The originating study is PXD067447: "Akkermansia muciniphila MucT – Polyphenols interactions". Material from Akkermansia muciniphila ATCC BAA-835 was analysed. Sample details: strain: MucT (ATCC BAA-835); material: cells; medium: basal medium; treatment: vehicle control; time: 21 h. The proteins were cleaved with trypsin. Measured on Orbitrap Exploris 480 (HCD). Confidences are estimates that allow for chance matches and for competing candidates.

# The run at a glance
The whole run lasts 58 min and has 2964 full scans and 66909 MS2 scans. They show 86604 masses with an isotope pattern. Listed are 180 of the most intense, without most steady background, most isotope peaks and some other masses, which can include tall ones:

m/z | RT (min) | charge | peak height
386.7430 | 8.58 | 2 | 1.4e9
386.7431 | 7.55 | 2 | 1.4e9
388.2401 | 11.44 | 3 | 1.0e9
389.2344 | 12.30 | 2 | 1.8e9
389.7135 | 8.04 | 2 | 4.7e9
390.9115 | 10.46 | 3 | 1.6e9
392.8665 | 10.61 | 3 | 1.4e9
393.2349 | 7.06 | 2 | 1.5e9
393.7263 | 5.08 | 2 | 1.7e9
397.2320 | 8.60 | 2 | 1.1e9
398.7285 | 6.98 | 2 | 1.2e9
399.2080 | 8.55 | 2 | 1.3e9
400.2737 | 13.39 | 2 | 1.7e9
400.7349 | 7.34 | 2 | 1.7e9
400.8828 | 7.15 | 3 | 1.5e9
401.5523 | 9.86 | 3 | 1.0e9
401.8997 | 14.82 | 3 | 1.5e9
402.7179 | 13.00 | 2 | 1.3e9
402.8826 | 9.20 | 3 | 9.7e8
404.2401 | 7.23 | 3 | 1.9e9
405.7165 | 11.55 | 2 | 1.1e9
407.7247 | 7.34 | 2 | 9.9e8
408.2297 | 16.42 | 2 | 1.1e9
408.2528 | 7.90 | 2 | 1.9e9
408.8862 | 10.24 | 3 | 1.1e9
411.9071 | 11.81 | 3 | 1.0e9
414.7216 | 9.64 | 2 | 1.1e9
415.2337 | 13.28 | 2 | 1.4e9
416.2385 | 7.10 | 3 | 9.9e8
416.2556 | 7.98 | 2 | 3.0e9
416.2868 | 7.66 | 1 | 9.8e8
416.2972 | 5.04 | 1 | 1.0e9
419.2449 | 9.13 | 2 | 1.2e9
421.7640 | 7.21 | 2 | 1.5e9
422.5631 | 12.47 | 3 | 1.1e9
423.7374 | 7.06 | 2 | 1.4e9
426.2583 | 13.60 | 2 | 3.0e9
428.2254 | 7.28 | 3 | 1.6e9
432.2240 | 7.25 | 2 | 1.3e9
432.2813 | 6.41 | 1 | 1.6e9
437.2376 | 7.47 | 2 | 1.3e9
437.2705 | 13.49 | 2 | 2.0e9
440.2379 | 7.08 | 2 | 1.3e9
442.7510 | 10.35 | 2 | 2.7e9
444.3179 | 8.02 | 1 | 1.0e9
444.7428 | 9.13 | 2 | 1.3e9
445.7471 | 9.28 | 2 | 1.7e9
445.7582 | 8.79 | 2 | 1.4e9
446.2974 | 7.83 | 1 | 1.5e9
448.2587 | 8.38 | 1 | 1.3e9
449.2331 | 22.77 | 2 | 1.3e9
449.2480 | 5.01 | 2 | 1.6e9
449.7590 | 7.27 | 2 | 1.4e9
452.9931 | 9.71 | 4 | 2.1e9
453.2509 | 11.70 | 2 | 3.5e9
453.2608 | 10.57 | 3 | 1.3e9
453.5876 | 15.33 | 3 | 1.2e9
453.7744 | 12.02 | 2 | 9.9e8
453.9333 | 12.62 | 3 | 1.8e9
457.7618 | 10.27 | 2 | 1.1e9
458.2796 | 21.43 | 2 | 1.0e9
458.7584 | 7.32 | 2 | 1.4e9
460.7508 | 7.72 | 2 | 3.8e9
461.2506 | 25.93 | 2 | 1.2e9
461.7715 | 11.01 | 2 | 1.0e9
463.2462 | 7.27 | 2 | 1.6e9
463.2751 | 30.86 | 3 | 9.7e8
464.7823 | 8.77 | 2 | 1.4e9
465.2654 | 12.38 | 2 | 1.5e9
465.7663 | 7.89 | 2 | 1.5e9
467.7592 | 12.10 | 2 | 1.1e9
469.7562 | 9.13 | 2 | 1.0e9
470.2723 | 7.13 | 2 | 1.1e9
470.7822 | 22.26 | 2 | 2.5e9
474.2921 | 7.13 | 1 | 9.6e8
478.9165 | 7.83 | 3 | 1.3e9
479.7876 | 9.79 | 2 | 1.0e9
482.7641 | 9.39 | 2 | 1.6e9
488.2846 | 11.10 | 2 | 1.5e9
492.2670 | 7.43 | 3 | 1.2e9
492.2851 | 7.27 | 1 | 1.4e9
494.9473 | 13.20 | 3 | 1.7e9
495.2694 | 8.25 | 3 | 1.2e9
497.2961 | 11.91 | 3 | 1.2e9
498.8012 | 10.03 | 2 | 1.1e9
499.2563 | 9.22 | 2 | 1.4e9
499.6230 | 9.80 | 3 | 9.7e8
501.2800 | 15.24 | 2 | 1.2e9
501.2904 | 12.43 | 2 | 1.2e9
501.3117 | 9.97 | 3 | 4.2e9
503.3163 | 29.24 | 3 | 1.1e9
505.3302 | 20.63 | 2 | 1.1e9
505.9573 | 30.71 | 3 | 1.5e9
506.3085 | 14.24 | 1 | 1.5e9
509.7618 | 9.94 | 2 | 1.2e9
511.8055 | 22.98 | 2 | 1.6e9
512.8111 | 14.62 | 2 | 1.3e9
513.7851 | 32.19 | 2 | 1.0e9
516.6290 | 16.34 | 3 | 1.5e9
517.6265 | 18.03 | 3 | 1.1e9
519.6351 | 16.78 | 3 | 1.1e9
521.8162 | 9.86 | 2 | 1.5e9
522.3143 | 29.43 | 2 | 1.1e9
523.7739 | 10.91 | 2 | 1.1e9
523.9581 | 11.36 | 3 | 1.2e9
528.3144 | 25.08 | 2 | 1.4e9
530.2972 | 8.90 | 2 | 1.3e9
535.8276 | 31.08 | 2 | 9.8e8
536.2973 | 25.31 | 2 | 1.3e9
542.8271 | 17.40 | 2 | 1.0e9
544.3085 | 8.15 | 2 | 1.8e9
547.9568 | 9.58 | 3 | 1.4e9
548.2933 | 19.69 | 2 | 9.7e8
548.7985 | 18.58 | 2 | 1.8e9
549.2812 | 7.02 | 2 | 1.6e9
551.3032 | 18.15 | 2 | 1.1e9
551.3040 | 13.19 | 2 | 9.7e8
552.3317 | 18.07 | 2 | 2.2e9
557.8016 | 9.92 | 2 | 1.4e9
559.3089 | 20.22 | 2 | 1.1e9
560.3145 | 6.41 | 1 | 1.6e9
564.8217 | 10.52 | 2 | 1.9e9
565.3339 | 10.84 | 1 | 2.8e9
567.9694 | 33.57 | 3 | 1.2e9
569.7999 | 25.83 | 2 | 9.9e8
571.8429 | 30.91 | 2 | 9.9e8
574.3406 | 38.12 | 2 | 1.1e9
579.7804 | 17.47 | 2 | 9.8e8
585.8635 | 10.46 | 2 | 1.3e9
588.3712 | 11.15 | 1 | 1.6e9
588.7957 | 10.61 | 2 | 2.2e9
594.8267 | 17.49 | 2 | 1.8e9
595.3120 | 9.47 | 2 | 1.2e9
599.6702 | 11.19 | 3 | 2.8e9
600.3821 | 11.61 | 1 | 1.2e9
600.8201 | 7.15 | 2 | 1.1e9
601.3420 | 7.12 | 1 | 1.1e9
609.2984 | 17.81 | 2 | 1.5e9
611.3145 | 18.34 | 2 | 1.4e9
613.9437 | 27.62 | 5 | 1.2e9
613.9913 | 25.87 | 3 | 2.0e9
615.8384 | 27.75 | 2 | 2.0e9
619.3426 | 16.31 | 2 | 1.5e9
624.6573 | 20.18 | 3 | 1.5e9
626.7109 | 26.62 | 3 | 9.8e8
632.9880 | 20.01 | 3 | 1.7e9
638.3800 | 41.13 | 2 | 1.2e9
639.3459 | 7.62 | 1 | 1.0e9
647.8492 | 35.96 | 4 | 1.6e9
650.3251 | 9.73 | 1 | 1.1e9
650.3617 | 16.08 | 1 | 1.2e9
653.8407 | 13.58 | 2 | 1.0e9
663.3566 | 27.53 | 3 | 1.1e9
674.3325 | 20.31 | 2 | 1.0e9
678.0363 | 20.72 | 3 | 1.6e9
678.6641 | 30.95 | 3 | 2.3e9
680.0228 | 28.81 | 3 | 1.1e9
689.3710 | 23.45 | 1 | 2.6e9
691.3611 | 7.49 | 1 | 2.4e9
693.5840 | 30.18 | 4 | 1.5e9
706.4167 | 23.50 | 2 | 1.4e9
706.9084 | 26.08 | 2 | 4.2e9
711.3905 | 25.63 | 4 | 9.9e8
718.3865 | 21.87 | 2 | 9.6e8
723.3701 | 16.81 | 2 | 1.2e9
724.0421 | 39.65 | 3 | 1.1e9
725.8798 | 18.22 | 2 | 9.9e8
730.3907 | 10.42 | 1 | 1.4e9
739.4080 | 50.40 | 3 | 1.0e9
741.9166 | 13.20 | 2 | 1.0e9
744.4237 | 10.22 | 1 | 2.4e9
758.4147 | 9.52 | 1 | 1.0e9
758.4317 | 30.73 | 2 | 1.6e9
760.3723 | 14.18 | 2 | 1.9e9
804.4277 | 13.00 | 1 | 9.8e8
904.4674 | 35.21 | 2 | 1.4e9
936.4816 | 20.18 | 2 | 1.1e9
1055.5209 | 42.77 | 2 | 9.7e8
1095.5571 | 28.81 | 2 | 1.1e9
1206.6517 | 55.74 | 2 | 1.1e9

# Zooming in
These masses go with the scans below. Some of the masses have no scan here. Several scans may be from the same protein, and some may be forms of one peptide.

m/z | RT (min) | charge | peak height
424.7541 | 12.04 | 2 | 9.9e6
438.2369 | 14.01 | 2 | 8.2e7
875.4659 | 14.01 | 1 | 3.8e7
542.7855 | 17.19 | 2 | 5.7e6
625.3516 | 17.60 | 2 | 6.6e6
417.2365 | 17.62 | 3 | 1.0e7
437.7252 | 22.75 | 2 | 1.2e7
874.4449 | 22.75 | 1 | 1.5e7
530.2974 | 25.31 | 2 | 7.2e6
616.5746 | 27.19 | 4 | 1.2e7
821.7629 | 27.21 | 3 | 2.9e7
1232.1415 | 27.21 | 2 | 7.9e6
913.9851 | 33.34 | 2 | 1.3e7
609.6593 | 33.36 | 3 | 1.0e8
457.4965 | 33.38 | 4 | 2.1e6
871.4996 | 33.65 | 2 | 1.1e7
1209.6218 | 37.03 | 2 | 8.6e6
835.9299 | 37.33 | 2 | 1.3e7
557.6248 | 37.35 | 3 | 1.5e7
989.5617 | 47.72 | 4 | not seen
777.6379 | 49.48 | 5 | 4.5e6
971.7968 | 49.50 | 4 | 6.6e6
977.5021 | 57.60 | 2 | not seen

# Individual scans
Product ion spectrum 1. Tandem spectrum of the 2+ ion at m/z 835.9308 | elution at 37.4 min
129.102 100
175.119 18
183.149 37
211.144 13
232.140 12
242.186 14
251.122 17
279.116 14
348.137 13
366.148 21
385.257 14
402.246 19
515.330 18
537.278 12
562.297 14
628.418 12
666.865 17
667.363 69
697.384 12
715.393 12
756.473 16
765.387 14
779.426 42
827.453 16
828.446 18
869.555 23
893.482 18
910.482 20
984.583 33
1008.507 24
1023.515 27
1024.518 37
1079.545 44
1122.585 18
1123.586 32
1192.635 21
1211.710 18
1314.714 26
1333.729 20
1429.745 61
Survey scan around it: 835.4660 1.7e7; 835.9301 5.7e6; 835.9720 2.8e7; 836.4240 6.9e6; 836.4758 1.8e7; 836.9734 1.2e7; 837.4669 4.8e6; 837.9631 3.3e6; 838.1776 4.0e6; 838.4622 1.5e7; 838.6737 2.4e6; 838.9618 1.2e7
Marked peaks: {"175.119": "y1+", "537.278": "y4+", "765.387": "y6+", "893.482": "y7+", "1008.507": "y8+", "1079.545": "y9+", "1192.635": "y10+", "279.116": "b2+", "366.148": "b3+", "348.137": "b3-H2O+", "251.122": "a2+"}
Candidate: MFSLLADKLDNTFR
Assignment confidence: 0.99
Source protein: Signal recognition particle protein (ffh, B2UPS9)

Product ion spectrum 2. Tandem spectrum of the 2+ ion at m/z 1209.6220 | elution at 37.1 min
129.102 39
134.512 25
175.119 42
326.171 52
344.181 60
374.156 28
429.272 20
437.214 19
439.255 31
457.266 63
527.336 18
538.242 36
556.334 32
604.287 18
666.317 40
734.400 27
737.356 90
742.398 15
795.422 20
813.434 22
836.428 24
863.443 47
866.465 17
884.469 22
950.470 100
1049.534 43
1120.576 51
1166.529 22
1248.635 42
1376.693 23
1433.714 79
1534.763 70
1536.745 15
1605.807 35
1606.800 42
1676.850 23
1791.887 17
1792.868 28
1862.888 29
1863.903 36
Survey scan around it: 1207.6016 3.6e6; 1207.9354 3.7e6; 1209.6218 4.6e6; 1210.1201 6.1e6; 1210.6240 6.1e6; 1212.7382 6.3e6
Marked peaks: {"175.119": "y1+", "437.214": "y3+", "666.317": "y5+", "737.356": "y6+", "836.428": "y7+", "950.470": "y8+", "1049.534": "y9+", "1120.576": "y10+", "1248.635": "y11+", "1376.693": "y12+", "1433.714": "y13+", "1534.763": "y14+", "1605.807": "y15+", "1676.850": "y16+", "1862.888": "y18+", "344.181": "b3+", "457.266": "b4+", "556.334": "b5+", "742.398": "b7+", "813.434": "b8+", "884.469": "b9+", "326.171": "b3-H2O+", "439.255": "b4-H2O+", "795.422": "b8-H2O+", "866.465": "b9-H2O+", "429.272": "a4+", "1606.800": "y15+ 13C", "1863.903": "y18+ 13C"}
Candidate: ETLLVADAATGQQAVNVAQTFDR
Assignment confidence: 0.99
Source protein: Signal recognition particle protein (ffh, B2UPS9)

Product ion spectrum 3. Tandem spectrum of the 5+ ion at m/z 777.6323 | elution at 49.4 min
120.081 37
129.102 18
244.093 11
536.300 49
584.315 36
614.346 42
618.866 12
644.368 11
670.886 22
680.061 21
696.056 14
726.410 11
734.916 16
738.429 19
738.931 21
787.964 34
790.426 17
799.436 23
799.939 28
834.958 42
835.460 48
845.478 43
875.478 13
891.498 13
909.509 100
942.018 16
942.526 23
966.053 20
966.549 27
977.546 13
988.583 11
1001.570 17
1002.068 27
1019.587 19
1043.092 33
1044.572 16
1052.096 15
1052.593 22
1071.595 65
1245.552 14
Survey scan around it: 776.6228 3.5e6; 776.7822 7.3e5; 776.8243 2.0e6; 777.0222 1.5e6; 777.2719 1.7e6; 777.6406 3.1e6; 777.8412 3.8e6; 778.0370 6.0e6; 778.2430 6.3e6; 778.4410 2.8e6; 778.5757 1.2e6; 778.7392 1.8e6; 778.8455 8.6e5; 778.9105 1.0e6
Marked peaks: {"584.315": "y6+", "875.478": "y8+", "1071.595": "y10+", "536.300": "y10++", "614.346": "y12++", "670.886": "y13++", "734.916": "y14++", "799.436": "y15++", "834.958": "y16++", "891.498": "y17++", "942.018": "y18++", "977.546": "y19++", "1044.572": "y30+++", "618.866": "b11++", "738.429": "b14++", "787.964": "b15++", "845.478": "b16++", "909.509": "b17++", "966.053": "b18++", "644.368": "b18+++", "1001.570": "b19++", "1052.096": "b20++", "726.410": "y14-NH3++", "790.426": "y15-H2O++", "1043.092": "b20-H2O++", "244.093": "internal DQ", "738.931": "b14++ 13C", "799.939": "y15++ 13C", "835.460": "y16++ 13C", "942.526": "y18++ 13C", "966.549": "b18++ 13C", "1002.068": "b19++ 13C", "1052.593": "b20++ 13C"}
Candidate: RPLLVACDLVRPAAVDQLATLAEQIGVPVYKPAPGSR
Assignment confidence: 0.90
Source protein: Signal recognition particle protein (ffh, B2UPS9)

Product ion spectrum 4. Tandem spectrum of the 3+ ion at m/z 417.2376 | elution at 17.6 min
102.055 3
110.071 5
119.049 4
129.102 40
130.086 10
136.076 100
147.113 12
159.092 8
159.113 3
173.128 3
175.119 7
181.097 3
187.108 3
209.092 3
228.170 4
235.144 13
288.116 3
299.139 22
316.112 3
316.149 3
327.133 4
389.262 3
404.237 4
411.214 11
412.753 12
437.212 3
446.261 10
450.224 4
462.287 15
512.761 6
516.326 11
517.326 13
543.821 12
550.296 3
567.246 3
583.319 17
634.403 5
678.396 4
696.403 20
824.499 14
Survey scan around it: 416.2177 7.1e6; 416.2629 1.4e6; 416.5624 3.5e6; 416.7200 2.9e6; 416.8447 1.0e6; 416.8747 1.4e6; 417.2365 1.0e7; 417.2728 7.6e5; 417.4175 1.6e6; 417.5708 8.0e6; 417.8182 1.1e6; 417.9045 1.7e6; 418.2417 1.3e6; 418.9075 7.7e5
Marked peaks: {"147.113": "y1+", "446.261": "y4+", "583.319": "y5+", "696.403": "y6+", "824.499": "y7+", "412.753": "y7++", "462.287": "y8++", "543.821": "y9++", "327.133": "b2+", "129.102": "y1-H2O+", "130.086": "y1-NH3+", "678.396": "y6-H2O+", "404.237": "y7-NH3++", "299.139": "a2+", "228.170": "internal VK", "437.212": "internal HGLE", "102.055": "immonium E", "110.071": "immonium H", "136.076": "immonium Y"}
Candidate: YYVKIHGLEK
Assignment confidence: 0.99
Source protein: Uncharacterized protein (Amuc_1144, B2UR85)

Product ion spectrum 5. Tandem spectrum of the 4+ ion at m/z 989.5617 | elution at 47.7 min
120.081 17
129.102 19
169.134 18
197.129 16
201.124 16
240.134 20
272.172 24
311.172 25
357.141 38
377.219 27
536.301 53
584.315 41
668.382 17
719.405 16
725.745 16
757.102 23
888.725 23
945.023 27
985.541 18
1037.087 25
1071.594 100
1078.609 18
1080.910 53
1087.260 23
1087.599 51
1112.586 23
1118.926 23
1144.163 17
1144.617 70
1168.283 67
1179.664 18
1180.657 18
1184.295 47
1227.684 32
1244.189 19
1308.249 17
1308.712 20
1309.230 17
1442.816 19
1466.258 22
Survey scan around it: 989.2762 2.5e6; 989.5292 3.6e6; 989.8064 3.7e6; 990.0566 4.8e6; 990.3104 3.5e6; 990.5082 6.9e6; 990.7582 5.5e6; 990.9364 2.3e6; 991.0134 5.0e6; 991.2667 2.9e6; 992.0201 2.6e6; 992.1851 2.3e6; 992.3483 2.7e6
Marked peaks: {"584.315": "y6+", "1071.594": "y10+", "536.301": "y10++", "1227.684": "y12+", "945.023": "b17++", "1037.087": "b19++", "1087.599": "b20++", "1179.664": "b22++", "1244.189": "b23++", "1442.816": "b27++", "1180.657": "b33+++", "1078.609": "b20-H2O++", "240.134": "internal PAA", "668.382": "internal PLLVAC[+71.0371]"}
Candidate: RPLLVAC[+71.0371]DLVRPAAVDQLATLAEQIGVPVYKPAPGSR
Assignment confidence: 0.30
Source protein: Signal recognition particle protein (ffh, B2UPS9), if the peptide is right

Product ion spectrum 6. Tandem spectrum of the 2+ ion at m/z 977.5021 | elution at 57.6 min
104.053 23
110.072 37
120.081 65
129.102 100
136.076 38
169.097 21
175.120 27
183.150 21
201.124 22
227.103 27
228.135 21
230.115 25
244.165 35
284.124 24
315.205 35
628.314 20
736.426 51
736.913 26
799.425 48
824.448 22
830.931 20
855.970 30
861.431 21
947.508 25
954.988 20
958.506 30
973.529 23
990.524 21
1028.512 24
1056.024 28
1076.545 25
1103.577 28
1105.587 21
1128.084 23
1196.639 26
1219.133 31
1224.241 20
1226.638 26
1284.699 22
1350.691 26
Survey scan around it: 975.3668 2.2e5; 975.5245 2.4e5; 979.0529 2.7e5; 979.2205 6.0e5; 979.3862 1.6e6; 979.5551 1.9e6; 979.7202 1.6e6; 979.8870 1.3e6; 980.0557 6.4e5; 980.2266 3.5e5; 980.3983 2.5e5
Marked peaks: -
Candidate: none found

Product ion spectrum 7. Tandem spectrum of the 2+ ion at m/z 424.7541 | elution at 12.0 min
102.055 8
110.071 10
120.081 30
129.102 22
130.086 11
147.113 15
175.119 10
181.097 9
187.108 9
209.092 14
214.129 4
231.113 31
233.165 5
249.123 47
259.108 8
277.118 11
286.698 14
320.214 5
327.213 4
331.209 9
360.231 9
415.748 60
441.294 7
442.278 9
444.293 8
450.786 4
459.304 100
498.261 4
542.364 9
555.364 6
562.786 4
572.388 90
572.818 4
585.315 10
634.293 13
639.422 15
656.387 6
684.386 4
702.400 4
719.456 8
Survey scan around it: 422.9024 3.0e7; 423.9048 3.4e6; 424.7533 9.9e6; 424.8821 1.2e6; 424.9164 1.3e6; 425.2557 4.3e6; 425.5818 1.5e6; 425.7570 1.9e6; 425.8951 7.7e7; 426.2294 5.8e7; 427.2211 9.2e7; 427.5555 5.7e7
Marked peaks: {"147.113": "y1+", "459.304": "y4+", "572.388": "y5+", "286.698": "y5++", "719.456": "y6+", "360.231": "y6++", "277.118": "b2+", "129.102": "y1-H2O+", "130.086": "y1-NH3+", "441.294": "y4-H2O+", "442.278": "y4-NH3+", "555.364": "y5-NH3+", "259.108": "b2-H2O+", "585.315": "b5-H2O+", "684.386": "b6-H2O+", "102.055": "a1+", "249.123": "a2+", "415.748": "precursor-H2O++", "214.129": "internal GR", "327.213": "internal IGR", "120.081": "immonium F"}
Candidate: EFIGRVK
Assignment confidence: 0.99
Source protein: Signal recognition particle protein (ffh, B2UPS9)

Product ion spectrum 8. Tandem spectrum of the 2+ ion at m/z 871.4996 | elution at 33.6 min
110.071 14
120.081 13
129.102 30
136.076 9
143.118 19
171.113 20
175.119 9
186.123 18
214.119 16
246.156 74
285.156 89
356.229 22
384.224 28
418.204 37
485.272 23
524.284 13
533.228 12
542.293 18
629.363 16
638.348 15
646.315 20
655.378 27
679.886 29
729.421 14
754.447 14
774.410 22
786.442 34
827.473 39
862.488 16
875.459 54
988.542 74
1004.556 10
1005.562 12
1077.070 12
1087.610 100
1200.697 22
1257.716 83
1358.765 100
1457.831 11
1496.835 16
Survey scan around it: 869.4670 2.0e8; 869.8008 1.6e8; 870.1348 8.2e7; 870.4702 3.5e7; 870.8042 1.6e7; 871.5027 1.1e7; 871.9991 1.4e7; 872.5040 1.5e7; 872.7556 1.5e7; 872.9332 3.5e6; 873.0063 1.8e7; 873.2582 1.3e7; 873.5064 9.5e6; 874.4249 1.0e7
Marked peaks: {"175.119": "y1+", "246.156": "y2+", "418.204": "y4+", "533.228": "y5+", "646.315": "y6+", "774.410": "y7+", "875.459": "y8+", "988.542": "y9+", "1087.610": "y10+", "1200.697": "y11+", "1257.716": "y12+", "629.363": "y12++", "1358.765": "y13+", "679.886": "y13++", "1457.831": "y14+", "729.421": "y14++", "786.442": "y15++", "171.113": "b2+", "285.156": "b3+", "384.224": "b4+", "485.272": "b5+", "542.293": "b6+", "655.378": "b7+", "754.447": "b8+", "1496.835": "b15+", "524.284": "b6-H2O+", "638.348": "b7-NH3+", "143.118": "a2+", "356.229": "a4+", "862.488": "precursor-H2O++", "186.123": "internal VN-CO", "214.119": "internal VN"}
Candidate: AVNVTGIVLTKLDGDAR
Assignment confidence: 0.99
Source protein: Signal recognition particle protein (ffh, B2UPS9)

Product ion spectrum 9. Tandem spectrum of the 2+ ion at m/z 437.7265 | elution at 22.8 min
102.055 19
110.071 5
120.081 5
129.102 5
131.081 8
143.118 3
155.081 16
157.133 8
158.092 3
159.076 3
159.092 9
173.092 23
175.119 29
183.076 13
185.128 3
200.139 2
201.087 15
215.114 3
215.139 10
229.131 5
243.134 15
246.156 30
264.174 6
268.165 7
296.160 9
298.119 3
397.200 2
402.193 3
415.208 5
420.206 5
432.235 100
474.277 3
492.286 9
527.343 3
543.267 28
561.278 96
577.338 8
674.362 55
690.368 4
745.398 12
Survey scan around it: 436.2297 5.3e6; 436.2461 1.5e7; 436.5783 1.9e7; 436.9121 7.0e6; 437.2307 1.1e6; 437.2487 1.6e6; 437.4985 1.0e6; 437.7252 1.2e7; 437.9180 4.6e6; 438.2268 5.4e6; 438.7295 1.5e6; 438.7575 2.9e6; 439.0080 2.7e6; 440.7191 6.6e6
Marked peaks: {"175.119": "y1+", "246.156": "y2+", "432.235": "y3+", "561.278": "y4+", "674.362": "y5+", "745.398": "y6+", "201.087": "b2+", "158.092": "y1-NH3+", "229.131": "y2-NH3+", "415.208": "y3-NH3+", "543.267": "y4-H2O+", "183.076": "b2-H2O+", "296.160": "b3-H2O+", "102.055": "a1+", "173.092": "a2+", "157.133": "internal AL-CO", "185.128": "internal AL", "215.139": "internal LE-CO", "243.134": "internal LE", "159.092": "immonium W"}
Candidate: EALEWAR
Assignment confidence: 0.99
Source protein: Signal recognition particle protein (ffh, B2UPS9)

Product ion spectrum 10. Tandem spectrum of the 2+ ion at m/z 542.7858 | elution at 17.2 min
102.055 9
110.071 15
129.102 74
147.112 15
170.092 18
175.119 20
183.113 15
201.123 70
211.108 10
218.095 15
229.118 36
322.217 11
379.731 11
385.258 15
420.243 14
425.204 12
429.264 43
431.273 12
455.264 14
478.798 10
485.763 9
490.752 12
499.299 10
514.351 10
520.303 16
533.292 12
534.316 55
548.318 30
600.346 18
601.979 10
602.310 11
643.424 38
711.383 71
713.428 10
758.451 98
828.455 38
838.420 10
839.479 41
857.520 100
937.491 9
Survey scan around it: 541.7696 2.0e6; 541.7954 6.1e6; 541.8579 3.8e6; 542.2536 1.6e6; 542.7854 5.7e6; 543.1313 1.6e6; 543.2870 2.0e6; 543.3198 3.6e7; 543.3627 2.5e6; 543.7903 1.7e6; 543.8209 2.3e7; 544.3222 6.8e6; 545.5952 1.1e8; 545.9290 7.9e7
Marked peaks: {"175.119": "y1+", "385.258": "y3+", "548.318": "y4+", "711.383": "y5+", "839.479": "y6+", "420.243": "y6++", "485.763": "y7++", "218.095": "a2+"}
Candidate: NMKYYPIR
Assignment confidence: 0.99
Source protein: Uncharacterized protein (Amuc_1144, B2UR85)
Likely interfering peptide: EVVDVLRQK (2+, m/z 543.32): y1+ 147.112, b2+ 229.118, y3+ 431.273, y5+ 643.424, y6+ 758.451, y7+ 857.520

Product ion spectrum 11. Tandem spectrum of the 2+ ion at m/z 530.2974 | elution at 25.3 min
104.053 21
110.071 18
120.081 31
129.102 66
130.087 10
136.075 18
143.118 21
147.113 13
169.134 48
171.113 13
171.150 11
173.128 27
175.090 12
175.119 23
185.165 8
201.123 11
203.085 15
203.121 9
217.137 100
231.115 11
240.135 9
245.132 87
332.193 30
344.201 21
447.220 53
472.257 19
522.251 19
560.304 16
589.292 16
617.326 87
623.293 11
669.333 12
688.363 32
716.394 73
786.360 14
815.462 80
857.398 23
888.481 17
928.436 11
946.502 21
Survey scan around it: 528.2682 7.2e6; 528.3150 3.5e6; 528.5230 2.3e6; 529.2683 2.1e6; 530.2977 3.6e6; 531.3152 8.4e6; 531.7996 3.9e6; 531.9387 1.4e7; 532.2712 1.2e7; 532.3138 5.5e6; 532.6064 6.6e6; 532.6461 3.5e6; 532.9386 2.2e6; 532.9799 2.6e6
Marked peaks: {"147.113": "y1+", "332.193": "y4+", "447.220": "y5+", "560.304": "y6+", "617.326": "y7+", "716.394": "y8+", "815.462": "y9+", "946.502": "y10+", "245.132": "b2+", "344.201": "b3+", "129.102": "y1-H2O+", "130.087": "y1-NH3+", "217.137": "a2+", "143.118": "internal GL-CO", "171.113": "internal GL", "203.121": "internal MV-CO", "231.115": "internal MV", "104.053": "immonium M"}
Candidate: IMVVGLN[+0.9840]GAGK
Assignment confidence: 0.99
Source protein: Signal recognition particle protein (ffh, B2UPS9)

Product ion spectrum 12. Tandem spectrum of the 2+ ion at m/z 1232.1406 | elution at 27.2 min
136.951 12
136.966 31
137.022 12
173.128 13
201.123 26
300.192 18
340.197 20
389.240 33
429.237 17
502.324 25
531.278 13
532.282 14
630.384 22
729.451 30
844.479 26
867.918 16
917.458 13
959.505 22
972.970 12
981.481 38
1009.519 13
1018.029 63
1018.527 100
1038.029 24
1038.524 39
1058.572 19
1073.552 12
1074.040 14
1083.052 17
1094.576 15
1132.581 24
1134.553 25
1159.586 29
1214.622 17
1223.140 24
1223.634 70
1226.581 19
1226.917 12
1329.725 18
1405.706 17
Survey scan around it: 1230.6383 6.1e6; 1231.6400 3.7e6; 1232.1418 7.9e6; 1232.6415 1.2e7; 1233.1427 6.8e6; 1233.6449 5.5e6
Marked peaks: {"389.240": "y3+", "502.324": "y4+", "630.384": "y5+", "729.451": "y6+", "844.479": "y7+", "959.505": "y8+", "1058.572": "y9+", "1329.725": "y12+", "1018.029": "y18++", "201.123": "b2+", "300.192": "b3+", "429.237": "b4+", "1134.553": "b10+", "1405.706": "b13+", "867.918": "b16++", "917.458": "b17++", "981.481": "b18++", "1038.029": "b19++", "1094.576": "b20++", "1009.519": "y18-NH3++", "1073.552": "y19-H2O++", "1074.040": "y19-NH3++", "972.970": "b18-NH3++", "173.128": "a2+", "1223.140": "precursor-H2O++", "1223.634": "precursor-NH3++", "340.197": "internal PNK", "1018.527": "y18++ 13C", "1038.524": "b19++ 13C"}
Candidate: TVVEPNKNHDSAIVDDVQILEK
Assignment confidence: 0.99
Source protein: Uncharacterized protein (Amuc_1144, B2UR85)

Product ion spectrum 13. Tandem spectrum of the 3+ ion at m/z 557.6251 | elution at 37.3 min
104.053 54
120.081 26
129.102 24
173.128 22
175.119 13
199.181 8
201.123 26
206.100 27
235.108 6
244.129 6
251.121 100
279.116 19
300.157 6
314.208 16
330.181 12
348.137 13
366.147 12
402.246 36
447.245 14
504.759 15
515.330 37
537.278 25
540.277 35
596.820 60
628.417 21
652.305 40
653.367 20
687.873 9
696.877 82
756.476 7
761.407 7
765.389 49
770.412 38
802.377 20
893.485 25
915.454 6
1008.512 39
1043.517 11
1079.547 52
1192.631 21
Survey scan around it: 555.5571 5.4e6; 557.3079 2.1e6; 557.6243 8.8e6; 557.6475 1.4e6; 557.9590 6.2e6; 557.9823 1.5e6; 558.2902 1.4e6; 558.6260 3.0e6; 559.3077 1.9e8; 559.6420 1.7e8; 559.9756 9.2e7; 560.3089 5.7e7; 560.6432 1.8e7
Same neutral mass as scan 1, at another charge and at about the same time. Shared peaks include that scan's b3+, y1+, y4+, y6+, y7+, y8+, y9+ and y10+.
Marked peaks: {"175.119": "y1+", "537.278": "y4+", "652.305": "y5+", "765.389": "y6+", "893.485": "y7+", "447.245": "y7++", "1008.512": "y8+", "504.759": "y8++", "1079.547": "y9+", "540.277": "y9++", "1192.631": "y10+", "596.820": "y10++", "653.367": "y11++", "696.877": "y12++", "770.412": "y13++", "279.116": "b2+", "366.147": "b3+", "687.873": "y12-H2O++", "761.407": "y13-H2O++", "348.137": "b3-H2O+", "251.121": "a2+", "173.128": "internal SL-CO", "201.123": "internal SL", "235.108": "internal FS", "244.129": "internal DK", "300.157": "internal LAD", "314.208": "internal SLL", "104.053": "immonium M", "120.081": "immonium F"}
Candidate: MFSLLADKLDNTFR
Assignment confidence: 0.99
Source protein: Signal recognition particle protein (ffh, B2UPS9)
Likely interfering peptide: IKDCGGIDLQILGIGR (3+, m/z 557.65): y4+ 402.246, y5+ 515.330, y6+ 628.417, y7+ 756.476, b8+ 802.377, b10+ 1043.517

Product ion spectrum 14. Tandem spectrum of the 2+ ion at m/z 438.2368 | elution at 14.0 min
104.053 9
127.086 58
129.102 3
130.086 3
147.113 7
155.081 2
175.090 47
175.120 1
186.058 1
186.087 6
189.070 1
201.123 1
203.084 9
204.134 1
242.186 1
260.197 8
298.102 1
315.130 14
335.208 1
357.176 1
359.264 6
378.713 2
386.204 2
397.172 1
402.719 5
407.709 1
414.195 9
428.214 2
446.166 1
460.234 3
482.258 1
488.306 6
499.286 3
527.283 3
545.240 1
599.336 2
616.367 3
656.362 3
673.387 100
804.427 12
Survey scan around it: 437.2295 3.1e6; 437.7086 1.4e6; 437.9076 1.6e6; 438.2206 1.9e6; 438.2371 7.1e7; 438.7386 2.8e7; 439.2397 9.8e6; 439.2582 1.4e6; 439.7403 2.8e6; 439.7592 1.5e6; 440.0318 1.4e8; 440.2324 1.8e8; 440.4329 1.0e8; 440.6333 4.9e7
Marked peaks: {"147.113": "y1+", "260.197": "y2+", "359.264": "y3+", "488.306": "y4+", "616.367": "y5+", "673.387": "y6+", "804.427": "y7+", "402.719": "y7++", "203.084": "b2+", "129.102": "y1-H2O+", "130.086": "y1-NH3+", "242.186": "y2-H2O+", "599.336": "y5-NH3+", "656.362": "y6-NH3+", "175.090": "a2+", "186.087": "internal GQ", "189.070": "internal MG", "315.130": "internal GQE", "357.176": "internal QEV", "414.195": "internal GQEV", "446.166": "internal MGQE", "104.053": "immonium M"}
Candidate: AMGQEVLK
Assignment confidence: 0.99
Source protein: Signal recognition particle protein (ffh, B2UPS9)

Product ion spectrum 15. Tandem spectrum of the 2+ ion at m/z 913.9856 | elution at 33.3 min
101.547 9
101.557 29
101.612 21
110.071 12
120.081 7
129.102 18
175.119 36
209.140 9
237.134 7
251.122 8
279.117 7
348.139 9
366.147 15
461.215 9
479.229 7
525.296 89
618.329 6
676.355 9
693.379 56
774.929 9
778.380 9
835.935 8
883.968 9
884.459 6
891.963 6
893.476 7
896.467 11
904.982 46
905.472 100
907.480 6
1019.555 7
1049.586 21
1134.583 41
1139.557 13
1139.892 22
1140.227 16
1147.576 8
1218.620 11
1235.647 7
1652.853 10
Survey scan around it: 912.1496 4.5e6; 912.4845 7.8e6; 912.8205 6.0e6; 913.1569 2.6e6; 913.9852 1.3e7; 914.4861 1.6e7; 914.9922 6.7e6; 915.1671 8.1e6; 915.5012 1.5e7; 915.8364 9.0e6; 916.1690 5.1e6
Compared with scan 13, this peptide measures about 156.10 Da heavier. Recurring here: that scan's b2+, b3+ and y1+. Shifted by that mass, divided by the ion's charge: that scan's y4+ to 693.379 (y5+ here), y7+ to 1049.586 (y8+ here), y7++ to 525.296 (y8++ here), y9+ to 1235.647 (y10+ here), y9++ to 618.329 (y10++ here).
Marked peaks: {"175.119": "y1+", "693.379": "y5+", "1049.586": "y8+", "525.296": "y8++", "1235.647": "y10+", "618.329": "y10++", "774.929": "y13++", "279.117": "b2+", "366.147": "b3+", "479.229": "b4+", "778.380": "b7+", "1019.555": "b9+", "1134.583": "b10+", "1652.853": "b14+", "676.355": "y5-NH3+", "1147.576": "y9-NH3+", "1218.620": "y10-NH3+", "348.139": "b3-H2O+", "251.122": "a2+", "904.982": "precursor-H2O++", "905.472": "precursor-NH3++", "120.081": "immonium F"}
Candidate: MFSLLADKLDNTFRR
Assignment confidence: 0.99
Source protein: Signal recognition particle protein (ffh, B2UPS9)

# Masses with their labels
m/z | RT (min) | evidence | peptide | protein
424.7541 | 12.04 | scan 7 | EFIGRVK | ffh
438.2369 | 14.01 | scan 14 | AMGQEVLK | ffh
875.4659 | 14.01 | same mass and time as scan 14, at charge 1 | AMGQEVLK | ffh
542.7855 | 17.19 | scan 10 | NMKYYPIR | Uncharacterized protein (B2UR85)
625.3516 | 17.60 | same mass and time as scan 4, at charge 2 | YYVKIHGLEK | Uncharacterized protein (B2UR85)
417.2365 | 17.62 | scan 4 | YYVKIHGLEK | Uncharacterized protein (B2UR85)
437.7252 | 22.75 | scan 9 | EALEWAR | ffh
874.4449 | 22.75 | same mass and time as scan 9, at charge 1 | EALEWAR | ffh
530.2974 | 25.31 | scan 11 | IMVVGLN[+0.9840]GAGK | ffh
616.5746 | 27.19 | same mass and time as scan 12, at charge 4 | TVVEPNKNHDSAIVDDVQILEK | Uncharacterized protein (B2UR85)
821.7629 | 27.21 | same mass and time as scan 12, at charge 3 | TVVEPNKNHDSAIVDDVQILEK | Uncharacterized protein (B2UR85)
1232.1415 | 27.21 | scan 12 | TVVEPNKNHDSAIVDDVQILEK | Uncharacterized protein (B2UR85)
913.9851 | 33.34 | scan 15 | MFSLLADKLDNTFRR | ffh
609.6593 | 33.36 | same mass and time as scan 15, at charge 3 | MFSLLADKLDNTFRR | ffh
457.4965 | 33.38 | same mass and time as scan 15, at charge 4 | MFSLLADKLDNTFRR | ffh
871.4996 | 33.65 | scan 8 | AVNVTGIVLTKLDGDAR | ffh
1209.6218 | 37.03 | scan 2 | ETLLVADAATGQQAVNVAQTFDR | ffh
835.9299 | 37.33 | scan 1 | MFSLLADKLDNTFR | ffh
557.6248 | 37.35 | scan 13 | MFSLLADKLDNTFR | ffh
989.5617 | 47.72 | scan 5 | RPLLVAC[+71.0371]DLVRPAAVDQLATLAEQIGVPVYKPAPGSR (only a guess) | ffh, if the peptide is right
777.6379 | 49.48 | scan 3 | RPLLVACDLVRPAAVDQLATLAEQIGVPVYKPAPGSR | ffh
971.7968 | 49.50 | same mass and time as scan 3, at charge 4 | RPLLVACDLVRPAAVDQLATLAEQIGVPVYKPAPGSR | ffh
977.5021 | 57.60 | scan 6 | unknown | -

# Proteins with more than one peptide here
- Scans 1, 2, 3, 7, 8, 9, 11, 13, 14 and 15: 9 peptides of Signal recognition particle protein (ffh, B2UPS9). These scans cover residues 1-15, 50-56, 59-66, 101-111, 128-164, 172-178 and 214-253 of its 479 residues. Scan 5 may belong here too.
- Scans 4, 10 and 12: 3 peptides of Uncharacterized protein (Amuc_1144, B2UR85). These scans cover residues 23-44, 54-63 and 124-131 of its 192 residues.